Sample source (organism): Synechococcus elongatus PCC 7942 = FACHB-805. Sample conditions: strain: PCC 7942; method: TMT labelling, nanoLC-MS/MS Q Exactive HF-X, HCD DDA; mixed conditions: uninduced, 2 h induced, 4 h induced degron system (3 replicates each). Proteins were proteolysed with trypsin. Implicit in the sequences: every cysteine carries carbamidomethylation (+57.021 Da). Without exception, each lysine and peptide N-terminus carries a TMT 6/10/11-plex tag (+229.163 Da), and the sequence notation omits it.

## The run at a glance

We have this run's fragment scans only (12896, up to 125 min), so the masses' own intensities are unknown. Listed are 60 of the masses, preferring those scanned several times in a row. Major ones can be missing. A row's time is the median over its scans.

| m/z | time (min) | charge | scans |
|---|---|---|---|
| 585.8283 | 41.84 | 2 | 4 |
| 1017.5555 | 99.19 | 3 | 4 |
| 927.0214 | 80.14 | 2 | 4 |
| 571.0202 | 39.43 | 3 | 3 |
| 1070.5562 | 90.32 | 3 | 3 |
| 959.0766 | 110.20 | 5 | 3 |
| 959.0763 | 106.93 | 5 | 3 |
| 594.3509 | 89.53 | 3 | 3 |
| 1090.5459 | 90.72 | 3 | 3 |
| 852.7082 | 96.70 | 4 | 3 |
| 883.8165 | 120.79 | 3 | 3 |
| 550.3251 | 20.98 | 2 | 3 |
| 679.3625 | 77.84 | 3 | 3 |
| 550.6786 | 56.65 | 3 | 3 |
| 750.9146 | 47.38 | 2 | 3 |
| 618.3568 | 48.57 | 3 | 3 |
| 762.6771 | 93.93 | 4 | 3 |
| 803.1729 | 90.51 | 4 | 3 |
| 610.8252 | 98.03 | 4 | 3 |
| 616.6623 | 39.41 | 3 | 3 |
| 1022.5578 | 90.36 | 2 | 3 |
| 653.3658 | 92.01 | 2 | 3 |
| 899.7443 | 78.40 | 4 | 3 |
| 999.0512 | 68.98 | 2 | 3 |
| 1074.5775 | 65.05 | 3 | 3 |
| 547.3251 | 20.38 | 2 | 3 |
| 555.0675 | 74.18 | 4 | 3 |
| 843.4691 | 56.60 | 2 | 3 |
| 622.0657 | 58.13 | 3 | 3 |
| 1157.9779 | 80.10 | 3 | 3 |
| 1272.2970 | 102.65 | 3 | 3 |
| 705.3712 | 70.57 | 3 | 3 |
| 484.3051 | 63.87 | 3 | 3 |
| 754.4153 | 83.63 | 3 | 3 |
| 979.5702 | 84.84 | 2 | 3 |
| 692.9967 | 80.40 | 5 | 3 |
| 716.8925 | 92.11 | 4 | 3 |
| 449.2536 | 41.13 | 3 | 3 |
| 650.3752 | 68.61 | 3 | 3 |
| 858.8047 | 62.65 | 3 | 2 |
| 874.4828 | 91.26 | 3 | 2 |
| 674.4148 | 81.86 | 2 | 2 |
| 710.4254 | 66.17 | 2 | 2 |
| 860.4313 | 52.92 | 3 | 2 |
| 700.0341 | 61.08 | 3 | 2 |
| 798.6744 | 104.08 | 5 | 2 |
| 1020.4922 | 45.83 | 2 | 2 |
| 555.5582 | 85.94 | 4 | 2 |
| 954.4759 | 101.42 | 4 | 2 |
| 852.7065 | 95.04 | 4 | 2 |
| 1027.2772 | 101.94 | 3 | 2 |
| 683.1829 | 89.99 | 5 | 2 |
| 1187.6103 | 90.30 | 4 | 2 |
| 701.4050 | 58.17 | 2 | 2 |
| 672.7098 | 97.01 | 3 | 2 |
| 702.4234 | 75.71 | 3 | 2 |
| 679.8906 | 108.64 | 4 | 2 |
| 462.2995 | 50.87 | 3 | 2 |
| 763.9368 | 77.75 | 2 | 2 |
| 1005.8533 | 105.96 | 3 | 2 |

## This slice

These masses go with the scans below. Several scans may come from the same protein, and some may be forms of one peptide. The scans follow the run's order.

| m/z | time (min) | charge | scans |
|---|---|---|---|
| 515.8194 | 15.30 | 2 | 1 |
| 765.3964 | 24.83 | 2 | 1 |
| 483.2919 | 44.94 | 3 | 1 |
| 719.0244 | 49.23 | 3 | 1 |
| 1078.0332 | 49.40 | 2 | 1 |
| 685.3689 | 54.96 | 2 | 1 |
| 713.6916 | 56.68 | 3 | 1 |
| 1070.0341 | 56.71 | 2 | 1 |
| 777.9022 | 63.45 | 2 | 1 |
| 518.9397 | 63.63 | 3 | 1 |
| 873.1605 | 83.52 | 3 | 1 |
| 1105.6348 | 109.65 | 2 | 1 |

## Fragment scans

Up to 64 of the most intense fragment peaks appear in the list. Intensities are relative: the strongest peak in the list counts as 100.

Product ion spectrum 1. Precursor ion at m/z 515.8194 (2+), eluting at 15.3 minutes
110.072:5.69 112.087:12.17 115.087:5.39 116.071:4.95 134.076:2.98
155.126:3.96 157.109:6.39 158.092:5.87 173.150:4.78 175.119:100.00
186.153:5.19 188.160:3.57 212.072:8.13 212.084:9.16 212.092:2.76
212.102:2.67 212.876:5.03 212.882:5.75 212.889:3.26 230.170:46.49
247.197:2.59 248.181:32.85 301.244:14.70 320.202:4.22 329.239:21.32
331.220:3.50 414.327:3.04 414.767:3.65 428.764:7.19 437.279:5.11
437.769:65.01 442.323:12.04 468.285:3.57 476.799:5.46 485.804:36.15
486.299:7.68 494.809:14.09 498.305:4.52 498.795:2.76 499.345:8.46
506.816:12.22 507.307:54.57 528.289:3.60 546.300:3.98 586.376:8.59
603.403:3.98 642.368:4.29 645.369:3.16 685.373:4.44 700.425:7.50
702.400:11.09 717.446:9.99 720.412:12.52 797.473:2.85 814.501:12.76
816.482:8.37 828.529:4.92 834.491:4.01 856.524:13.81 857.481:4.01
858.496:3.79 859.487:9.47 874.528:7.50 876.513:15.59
Candidate sequences:
1. VLGSNRR: high
Ions assigned: 175.12: y1, 507.31: precursor-NH3²⁺, 230.17: tag ion, 329.24: b1, 301.24: a1, 856.52: b6, 506.82: precursor-H2O²⁺, 112.09: Imm-R-NH3, 442.32: b2, 702.40: y6, 586.38: b4, 499.35: b3, 700.43: b5, 428.76: b6²⁺, 157.11: y1-H2O, 158.09: y1-NH3, 828.53: a6, 685.37: y6-NH3, 331.22: y2, 414.33: a2

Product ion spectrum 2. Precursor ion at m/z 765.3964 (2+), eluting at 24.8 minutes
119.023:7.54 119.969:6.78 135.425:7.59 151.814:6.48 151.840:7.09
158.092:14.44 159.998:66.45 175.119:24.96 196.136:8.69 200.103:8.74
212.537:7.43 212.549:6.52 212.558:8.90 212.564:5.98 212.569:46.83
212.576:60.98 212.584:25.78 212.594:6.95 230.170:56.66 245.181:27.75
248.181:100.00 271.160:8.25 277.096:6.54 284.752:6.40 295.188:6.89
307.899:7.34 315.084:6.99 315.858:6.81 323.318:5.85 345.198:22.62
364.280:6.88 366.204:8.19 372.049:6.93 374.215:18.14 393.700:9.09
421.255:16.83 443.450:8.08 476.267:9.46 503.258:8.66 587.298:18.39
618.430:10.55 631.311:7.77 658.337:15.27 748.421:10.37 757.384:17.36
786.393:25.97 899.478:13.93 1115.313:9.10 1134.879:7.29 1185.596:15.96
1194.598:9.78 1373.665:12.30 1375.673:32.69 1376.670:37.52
Candidate sequences:
1. DNQAQLQEAAGR: high
Ions assigned: 230.17: tag ion, 786.39: b5, 175.12: y1, 345.20: b1, 587.30: b3, 374.22: y4, 1185.60: y11, 658.34: b4, 158.09: y1-NH3, 899.48: b6, 200.10: int(AAG), 503.26: y5, 631.31: y6

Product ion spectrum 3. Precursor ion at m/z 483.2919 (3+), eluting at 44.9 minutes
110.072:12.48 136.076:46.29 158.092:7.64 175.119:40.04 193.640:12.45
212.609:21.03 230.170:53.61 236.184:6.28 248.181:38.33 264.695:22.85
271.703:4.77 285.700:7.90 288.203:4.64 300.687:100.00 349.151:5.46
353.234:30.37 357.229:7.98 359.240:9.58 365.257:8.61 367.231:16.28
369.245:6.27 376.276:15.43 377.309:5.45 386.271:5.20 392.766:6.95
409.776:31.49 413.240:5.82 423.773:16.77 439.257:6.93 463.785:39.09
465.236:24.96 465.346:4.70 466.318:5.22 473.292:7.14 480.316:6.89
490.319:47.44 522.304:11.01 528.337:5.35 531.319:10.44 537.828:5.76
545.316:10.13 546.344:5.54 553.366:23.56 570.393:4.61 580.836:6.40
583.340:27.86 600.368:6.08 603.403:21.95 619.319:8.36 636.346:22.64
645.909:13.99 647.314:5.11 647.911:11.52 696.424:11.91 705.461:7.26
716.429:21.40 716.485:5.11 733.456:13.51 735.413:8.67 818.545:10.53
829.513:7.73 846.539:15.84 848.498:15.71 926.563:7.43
Candidate sequences:
1. RVDLVNYAIR: high
Ions assigned: 300.69: b3²⁺, 230.17: tag ion, 136.08: Imm-Y, 175.12: y1, 463.79: b6²⁺, 583.34: b3-NH3, 636.35: y5, 848.50: y7, 193.64: b1²⁺, 696.42: b4-NH3, 522.30: y4, 545.32: b7²⁺, 359.24: y3, 735.41: y6, 619.32: y5-NH3, 357.23: b4²⁺, 158.09: y1-NH3, 926.56: b6, 580.84: b8²⁺, 600.37: b3, 349.15: int(NYA), 386.27: b1, 288.20: y2
Probable co-eluting peptide: RLAYLINK [z=3] - 376.28: y1, 490.32: y2, 570.39: b3, 603.40: y3, 716.49: y4, 733.46: b4, 846.54: b5

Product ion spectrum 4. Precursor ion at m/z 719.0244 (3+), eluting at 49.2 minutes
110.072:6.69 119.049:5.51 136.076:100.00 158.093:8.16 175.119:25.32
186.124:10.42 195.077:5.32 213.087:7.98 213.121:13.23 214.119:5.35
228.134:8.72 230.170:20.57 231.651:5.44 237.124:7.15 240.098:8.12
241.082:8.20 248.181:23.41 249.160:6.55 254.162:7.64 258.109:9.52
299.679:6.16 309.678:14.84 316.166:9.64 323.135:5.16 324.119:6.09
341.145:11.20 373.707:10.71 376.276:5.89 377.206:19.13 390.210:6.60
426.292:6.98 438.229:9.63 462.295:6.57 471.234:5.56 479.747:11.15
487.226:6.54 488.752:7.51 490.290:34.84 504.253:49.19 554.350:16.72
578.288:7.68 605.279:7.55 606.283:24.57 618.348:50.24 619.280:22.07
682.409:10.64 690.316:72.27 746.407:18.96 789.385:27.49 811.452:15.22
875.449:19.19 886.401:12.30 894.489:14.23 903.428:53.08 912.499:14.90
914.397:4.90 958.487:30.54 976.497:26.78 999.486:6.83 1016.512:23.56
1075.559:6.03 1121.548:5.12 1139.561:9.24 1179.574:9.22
Candidate sequences:
1. M[Oxidation]IQQETYLNVADNSGAR: high
Ions assigned: 136.08: Imm-Y, 690.32: y7, 903.43: y9, 618.35: b3, 504.25: y5, 490.29: b2, 958.49: b6-H2O, 789.39: y8, 976.50: b6, 175.12: y1, 1016.51: y10, 619.28: y6, 230.17: tag ion, 875.45: b5, 377.21: b1, 746.41: b4, 554.35: b3-CH4SO, 811.45: b5-CH4SO, 912.50: b6-CH4SO, 886.40: y9-NH3, 682.41: b4-CH4SO, 186.12: int(NV-CO), 258.11: int(QE), 1139.56: b7, 1179.57: y11, 228.13: int(LN), 158.09: y1-NH3, 240.10: int(QE-H2O), 426.29: b2-CH4SO, 999.49: y10-NH3, 390.21: y4, 462.30: a2, 487.23: y5-NH3, 1075.56: b7-CH4SO, 214.12: int(NV), 1121.55: b7-H2O

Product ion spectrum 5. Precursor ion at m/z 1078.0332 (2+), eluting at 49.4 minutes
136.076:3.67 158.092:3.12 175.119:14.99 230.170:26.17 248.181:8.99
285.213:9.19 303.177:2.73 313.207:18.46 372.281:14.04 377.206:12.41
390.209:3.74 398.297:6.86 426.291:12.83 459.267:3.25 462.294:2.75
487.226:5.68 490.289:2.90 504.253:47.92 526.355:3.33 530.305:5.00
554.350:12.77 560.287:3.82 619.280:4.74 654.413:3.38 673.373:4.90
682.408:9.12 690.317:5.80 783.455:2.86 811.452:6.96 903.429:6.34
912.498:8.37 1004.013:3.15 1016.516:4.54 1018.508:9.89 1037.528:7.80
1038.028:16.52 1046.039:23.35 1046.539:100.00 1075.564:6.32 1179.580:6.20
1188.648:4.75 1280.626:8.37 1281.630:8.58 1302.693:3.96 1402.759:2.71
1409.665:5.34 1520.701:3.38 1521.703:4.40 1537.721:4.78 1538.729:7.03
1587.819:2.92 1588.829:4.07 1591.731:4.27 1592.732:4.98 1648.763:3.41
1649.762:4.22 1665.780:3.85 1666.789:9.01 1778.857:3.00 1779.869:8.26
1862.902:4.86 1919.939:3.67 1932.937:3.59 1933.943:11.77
Same neutral mass as scan 4, in a different charge state and at about the same time. The peaks in common include that scan's y1, y4, y5, y6, y7, y9, y10 and y11.
Candidate sequences:
1. M[Oxidation]IQQETYLNVADNSGAR: high
Ions assigned: 504.25: y5, 230.17: tag ion, 1046.04: precursor-CH4SO²⁺, 175.12: y1, 426.29: b2-CH4SO, 554.35: b3-CH4SO, 377.21: b1, 682.41: b4-CH4SO, 1281.63: y12 13C, 912.50: b6-CH4SO, 1280.63: y12, 1538.73: y14 13C, 811.45: b5-CH4SO, 903.43: y9, 1075.56: b7-CH4SO, 1179.58: y11, 690.32: y7, 487.23: y5-NH3, 1409.67: y13, 1537.72: y14, 1188.65: b8-CH4SO, 619.28: y6, 1016.52: y10, 1521.70: y14-NH3 13C, 1649.76: y15-NH3 13C, 1588.83: b12-CH4SO 13C, 1302.69: b9-CH4SO, 1665.78: y15, 390.21: y4, 136.08: Imm-Y, 1648.76: y15-NH3, 1520.70: y14-NH3, 158.09: y1-NH3, 1778.86: y16, 1587.82: b12-CH4SO, 490.29: b2, 462.29: a2, 303.18: y3

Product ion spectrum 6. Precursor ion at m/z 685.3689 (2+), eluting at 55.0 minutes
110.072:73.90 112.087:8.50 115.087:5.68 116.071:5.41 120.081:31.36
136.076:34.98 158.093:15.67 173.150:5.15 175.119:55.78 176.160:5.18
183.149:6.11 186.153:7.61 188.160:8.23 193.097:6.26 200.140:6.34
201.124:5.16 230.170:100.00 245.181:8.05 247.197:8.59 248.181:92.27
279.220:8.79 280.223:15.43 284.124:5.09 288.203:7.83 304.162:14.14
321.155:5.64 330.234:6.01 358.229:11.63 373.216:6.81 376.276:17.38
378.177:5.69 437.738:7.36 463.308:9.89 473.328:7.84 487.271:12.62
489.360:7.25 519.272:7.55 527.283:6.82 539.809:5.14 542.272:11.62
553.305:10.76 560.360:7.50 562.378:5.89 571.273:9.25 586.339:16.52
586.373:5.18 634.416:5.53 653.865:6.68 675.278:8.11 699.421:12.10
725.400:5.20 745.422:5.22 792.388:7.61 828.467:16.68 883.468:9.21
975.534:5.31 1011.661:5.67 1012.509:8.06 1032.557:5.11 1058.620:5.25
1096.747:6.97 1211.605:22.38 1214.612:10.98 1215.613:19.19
Candidate sequences:
1. QEVLEFGYR: high
Ions assigned: 230.17: tag ion, 175.12: y1, 136.08: Imm-Y, 120.08: Imm-F, 828.47: b5, 586.34: b3, 158.09: y1-NH3, 487.27: b2, 699.42: b4, 358.23: b1, 542.27: y4, 883.47: y7, 112.09: Imm-R-NH3, 1012.51: y8, 330.23: a1, 378.18: y3-NH3, 321.16: y2-NH3, 975.53: b6, 1032.56: b7

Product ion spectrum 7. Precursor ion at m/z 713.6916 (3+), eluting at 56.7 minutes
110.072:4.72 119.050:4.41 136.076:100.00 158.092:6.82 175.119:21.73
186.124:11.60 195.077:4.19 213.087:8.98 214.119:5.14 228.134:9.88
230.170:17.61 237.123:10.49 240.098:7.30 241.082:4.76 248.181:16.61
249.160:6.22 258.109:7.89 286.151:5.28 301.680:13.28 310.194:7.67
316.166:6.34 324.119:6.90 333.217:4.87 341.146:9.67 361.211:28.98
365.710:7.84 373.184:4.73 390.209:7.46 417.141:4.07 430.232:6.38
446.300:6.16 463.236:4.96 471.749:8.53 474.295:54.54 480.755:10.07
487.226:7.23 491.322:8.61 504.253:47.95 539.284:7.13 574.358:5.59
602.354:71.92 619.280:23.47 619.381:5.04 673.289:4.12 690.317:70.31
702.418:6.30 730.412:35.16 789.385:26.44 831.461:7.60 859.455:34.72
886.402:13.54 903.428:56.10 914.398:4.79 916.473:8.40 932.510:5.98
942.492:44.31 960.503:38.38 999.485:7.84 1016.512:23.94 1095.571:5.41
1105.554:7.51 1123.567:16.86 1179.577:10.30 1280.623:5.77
Compared with scan 4, this peptide measures about 16.00 Da lighter. Recurring here: that scan's y4, y5, y6, y7, y8, y9, y10 and y11. Shifted by that mass: scan 4's b1 to 361.21, b2 to 474.30, b3 to 602.35, b4 to 730.41, b5 to 859.46.
Candidate sequences:
1. MIQQETYLNVADNSGAR: high
Ions assigned: 136.08: Imm-Y, 602.35: b3, 690.32: y7, 903.43: y9, 474.30: b2, 504.25: y5, 942.49: b6-H2O, 960.50: b6, 730.41: b4, 859.46: b5, 361.21: b1, 789.39: y8, 1016.51: y10, 619.28: y6, 175.12: y1, 230.17: tag ion, 1123.57: b7, 886.40: y9-NH3, 186.12: int(NV-CO), 1179.58: y11, 228.13: int(LN), 258.11: int(QE), 999.49: y10-NH3, 831.46: a5, 1105.55: b7-H2O, 390.21: y4, 240.10: int(QE-H2O), 487.23: y5-NH3, 158.09: y1-NH3, 702.42: a4, 446.30: a2, 932.51: a6, 1280.62: y12, 574.36: a3, 1095.57: a7, 286.15: y3-NH3, 214.12: int(NV), 333.22: a1, 373.18: y4-NH3, 673.29: y7-NH3

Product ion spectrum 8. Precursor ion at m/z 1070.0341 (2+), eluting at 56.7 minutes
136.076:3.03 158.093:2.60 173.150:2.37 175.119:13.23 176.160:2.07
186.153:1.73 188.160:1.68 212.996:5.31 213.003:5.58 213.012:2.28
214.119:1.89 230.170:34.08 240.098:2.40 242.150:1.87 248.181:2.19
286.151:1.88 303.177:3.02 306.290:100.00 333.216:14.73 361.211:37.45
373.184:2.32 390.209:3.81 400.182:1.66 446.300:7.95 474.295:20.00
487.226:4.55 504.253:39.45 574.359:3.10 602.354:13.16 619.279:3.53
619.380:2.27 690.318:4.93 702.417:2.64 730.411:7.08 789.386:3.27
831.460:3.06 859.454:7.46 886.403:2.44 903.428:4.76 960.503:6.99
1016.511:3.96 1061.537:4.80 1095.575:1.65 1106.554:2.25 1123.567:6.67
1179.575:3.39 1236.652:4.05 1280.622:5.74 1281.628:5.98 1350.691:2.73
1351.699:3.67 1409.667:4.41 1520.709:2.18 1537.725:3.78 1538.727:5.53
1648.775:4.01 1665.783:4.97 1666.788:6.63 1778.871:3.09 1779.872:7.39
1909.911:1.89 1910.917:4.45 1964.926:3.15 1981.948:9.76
The same neutral mass as scan 7, at another charge and at about the same time. The peaks in common include scan 7's y5, y6, y7, y8, y9, y10, y11 and y12.
Candidate sequences:
1. MIQQETYLNVADNSGAR: high
Ions assigned: 504.25: y5, 361.21: b1, 230.17: tag ion, 474.30: b2, 333.22: a1, 175.12: y1, 602.35: b3, 446.30: a2, 859.45: b5, 730.41: b4, 960.50: b6, 1123.57: b7, 1666.79: y15 13C, 1281.63: y12 13C, 1280.62: y12, 1538.73: y14 13C, 1665.78: y15, 690.32: y7, 903.43: y9, 487.23: y5-NH3, 1409.67: y13, 1236.65: b8, 1016.51: y10, 390.21: y4, 1537.73: y14, 1351.70: b9 13C, 619.28: y6, 1179.58: y11, 789.39: y8, 574.36: a3, 1778.87: y16, 831.46: a5, 136.08: Imm-Y, 303.18: y3, 1350.69: b9, 702.42: a4, 158.09: y1-NH3, 886.40: y9-NH3, 373.18: y4-NH3, 1520.71: y14-NH3, 214.12: int(NV), 286.15: y3-NH3, 242.15: int(IQ), 400.18: int(NVAD), 1095.58: a7

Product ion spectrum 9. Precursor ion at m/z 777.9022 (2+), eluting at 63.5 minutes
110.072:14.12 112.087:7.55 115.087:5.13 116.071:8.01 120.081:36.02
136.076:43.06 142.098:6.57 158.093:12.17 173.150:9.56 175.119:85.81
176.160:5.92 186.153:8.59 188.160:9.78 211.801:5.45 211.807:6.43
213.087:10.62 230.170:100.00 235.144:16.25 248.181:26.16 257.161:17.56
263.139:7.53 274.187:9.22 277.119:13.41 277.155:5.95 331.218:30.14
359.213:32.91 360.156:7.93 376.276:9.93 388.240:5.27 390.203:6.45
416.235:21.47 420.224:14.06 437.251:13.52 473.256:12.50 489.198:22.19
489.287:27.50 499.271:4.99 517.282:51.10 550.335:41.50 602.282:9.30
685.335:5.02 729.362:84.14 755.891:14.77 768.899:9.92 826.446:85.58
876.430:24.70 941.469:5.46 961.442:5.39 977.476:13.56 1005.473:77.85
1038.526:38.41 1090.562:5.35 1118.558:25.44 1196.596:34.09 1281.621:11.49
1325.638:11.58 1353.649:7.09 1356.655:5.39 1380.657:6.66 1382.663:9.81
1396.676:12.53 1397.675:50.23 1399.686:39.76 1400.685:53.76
Candidate sequences:
1. EGTPDFEIYVR: high
Ions assigned: 230.17: tag ion, 175.12: y1, 826.45: y6, 729.36: b5, 1005.47: b7, 517.28: b3, 136.08: Imm-Y, 550.34: y4, 1038.53: y8, 120.08: Imm-F, 1196.60: y10, 359.21: b1, 331.22: a1, 489.29: a3, 1118.56: b8, 876.43: b6, 489.20: int(PDFE), 416.24: b2, 257.16: y2-NH3, 235.14: int(YV-CO), 420.22: y3-NH3, 977.48: a7, 437.25: y3, 277.12: int(FE), 158.09: y1-NH3, 1281.62: b9, 213.09: int(PD), 768.90: precursor-H2O²⁺, 602.28: int(PDFEI), 274.19: y2, 360.16: int(PDF), 112.09: Imm-R-NH3, 263.14: int(YV), 390.20: int(FEI), 277.16: int(IY), 941.47: y7, 1090.56: a8, 388.24: a2, 499.27: b3-H2O

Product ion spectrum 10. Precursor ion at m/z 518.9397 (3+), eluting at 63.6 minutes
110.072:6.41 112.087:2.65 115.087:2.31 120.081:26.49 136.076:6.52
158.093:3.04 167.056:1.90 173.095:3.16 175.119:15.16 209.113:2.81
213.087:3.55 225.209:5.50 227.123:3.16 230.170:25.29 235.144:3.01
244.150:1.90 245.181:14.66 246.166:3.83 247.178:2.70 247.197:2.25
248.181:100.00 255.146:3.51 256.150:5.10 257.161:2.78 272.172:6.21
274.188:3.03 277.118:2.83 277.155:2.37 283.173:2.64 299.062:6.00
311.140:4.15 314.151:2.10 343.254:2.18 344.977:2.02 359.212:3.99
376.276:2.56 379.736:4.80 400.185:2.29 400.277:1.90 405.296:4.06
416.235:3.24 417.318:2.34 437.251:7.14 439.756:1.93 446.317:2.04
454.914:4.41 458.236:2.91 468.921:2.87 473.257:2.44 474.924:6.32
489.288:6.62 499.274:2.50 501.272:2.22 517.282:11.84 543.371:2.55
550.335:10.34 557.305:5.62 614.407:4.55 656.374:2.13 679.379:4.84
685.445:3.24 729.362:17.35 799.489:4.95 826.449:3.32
Same neutral mass as scan 9, at another charge and at about the same time. Recurring here: scan 9's b2, b3, b5, y1, y2, y3, y4 and y6.
Candidate sequences:
1. EGTPDFEIYVR: high
Ions assigned: 120.08: Imm-F, 230.17: tag ion, 729.36: b5, 175.12: y1, 517.28: b3, 550.34: y4, 437.25: y3, 489.29: a3, 136.08: Imm-Y, 679.38: y5, 359.21: b1, 826.45: y6, 416.24: b2, 158.09: y1-NH3, 274.19: y2, 257.16: y2-NH3, 112.09: Imm-R-NH3, 499.27: b3-H2O

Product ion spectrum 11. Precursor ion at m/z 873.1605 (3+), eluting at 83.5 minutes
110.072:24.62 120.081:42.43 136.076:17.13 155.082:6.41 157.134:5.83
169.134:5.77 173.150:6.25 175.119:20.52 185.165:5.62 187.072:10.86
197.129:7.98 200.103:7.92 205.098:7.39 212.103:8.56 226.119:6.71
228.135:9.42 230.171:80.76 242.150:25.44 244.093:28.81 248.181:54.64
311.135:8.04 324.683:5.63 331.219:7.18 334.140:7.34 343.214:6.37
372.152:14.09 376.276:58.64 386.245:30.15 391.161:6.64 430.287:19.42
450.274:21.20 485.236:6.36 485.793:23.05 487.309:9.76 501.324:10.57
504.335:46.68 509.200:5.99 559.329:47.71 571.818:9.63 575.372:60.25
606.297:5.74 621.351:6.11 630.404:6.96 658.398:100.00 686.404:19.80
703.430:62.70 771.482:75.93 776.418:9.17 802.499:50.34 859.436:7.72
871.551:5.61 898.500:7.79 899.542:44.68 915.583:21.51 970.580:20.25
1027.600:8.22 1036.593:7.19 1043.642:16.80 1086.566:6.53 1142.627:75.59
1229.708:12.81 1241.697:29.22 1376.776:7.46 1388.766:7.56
Candidate sequences:
1. TVEVLQAGDVFGEGALVQAQK: high
Ions assigned: 658.40: b4, 230.17: tag ion, 771.48: b5, 1142.63: b9, 703.43: y4, 575.37: y3, 376.28: y1, 802.50: y5, 559.33: b3, 504.34: y2, 899.54: b6, 120.08: Imm-F, 1241.70: b10, 244.09: int(AGD), 242.15: int(LQ), 915.58: y6, 970.58: b7, 686.40: y4-NH3, 430.29: b2, 1043.64: y8, 372.15: int(QAGD), 1229.71: y10, 187.07: int(GE), 487.31: y2-NH3, 228.14: int(VQ), 1027.60: b8, 200.10: int(QA), 1388.77: b11, 1376.78: y11, 205.10: int(FG), 334.14: int(FGE), 331.22: b1, 630.40: a4, 391.16: int(FGEG), 871.55: a6

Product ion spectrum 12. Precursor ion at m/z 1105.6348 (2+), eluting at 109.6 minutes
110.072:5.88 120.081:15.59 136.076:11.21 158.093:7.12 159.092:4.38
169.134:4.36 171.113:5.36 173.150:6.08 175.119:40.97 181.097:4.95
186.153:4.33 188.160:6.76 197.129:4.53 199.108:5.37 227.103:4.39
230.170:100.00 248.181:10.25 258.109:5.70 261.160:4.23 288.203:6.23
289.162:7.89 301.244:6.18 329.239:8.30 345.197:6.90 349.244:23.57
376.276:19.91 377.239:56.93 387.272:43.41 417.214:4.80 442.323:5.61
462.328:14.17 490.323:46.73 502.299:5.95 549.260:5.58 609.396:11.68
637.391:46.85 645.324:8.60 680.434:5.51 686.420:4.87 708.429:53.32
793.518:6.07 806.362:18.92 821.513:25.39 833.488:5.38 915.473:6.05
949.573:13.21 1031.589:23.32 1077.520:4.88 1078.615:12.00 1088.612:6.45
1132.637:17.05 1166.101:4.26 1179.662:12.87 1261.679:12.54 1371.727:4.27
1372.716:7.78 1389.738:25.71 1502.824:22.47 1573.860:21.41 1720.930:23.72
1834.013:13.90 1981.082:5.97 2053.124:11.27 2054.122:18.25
Candidate sequences:
1. FLFAIQETPTFALDVIR: fairly high
Ions assigned: 230.17: tag ion, 377.24: b1, 708.43: b4, 637.39: b3, 490.32: b2, 387.27: y3, 175.12: y1, 1389.74: y12, 821.51: b5, 1720.93: y15, 349.24: a1, 1031.59: y9, 1502.82: y13, 1573.86: y14, 1132.64: y10, 120.08: Imm-F, 462.33: a2, 1834.01: y16, 949.57: b6, 1179.66: b8, 1261.68: y11, 1078.62: b7, 609.40: a3, 645.32: int(PTFALD), 1372.72: y12-NH3, 158.09: y1-NH3, 288.20: y2, 793.52: a5, 502.30: y4, 258.11: int(QE), 680.43: a4, 833.49: y7, 199.11: int(TP), 171.11: int(TP-CO), 181.10: int(TP-H2O), 686.42: y6, 417.21: int(PTFA), 1371.73: y12-H2O, 261.16: int(LF)

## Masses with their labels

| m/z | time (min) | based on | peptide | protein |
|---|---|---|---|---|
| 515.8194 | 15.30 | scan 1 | VLGSNRR | rplN |
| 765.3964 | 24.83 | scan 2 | DNQAQLQEAAGR | Uncharacterized protein (Q31NH5) |
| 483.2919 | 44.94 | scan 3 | RVDLVNYAIR | Uncharacterized protein (Q31NH5) |
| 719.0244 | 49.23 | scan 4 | M[Oxidation]IQQETYLNVADNSGAR | rplN |
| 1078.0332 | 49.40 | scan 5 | M[Oxidation]IQQETYLNVADNSGAR | rplN |
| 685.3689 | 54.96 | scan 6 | QEVLEFGYR | Uncharacterized protein (Q31NH5) |
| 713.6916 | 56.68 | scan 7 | MIQQETYLNVADNSGAR | rplN |
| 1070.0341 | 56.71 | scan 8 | MIQQETYLNVADNSGAR | rplN |
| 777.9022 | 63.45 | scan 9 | EGTPDFEIYVR | Uncharacterized protein (Q31NH5) |
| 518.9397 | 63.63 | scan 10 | EGTPDFEIYVR | Uncharacterized protein (Q31NH5) |
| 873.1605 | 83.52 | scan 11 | TVEVLQAGDVFGEGALVQAQK | Cyclic nucleotide-binding domain (cNMP-BD) protein (Q31NT5) |
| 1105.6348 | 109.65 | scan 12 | FLFAIQETPTFALDVIR | Cyclic nucleotide-binding domain (cNMP-BD) protein (Q31NT5) |

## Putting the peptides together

- Scans 1, 4, 5, 7 and 8: 2 peptides of Large ribosomal subunit protein uL14 (rplN, Q31L17). These scans cover residues 1-17 and 24-30 of its 121 residues.
- Scans 2, 3, 6, 9 and 10: 4 peptides of Uncharacterized protein (Synpcc7942_1364, Q31NH5). These scans cover residues 35-45, 62-83 and 91-99 of its 138 residues.
- Scans 11 and 12: 2 peptides of Cyclic nucleotide-binding domain (cNMP-BD) protein (Synpcc7942_1254, Q31NT5). These scans cover residues 54-74 and 96-112 of its 131 residues.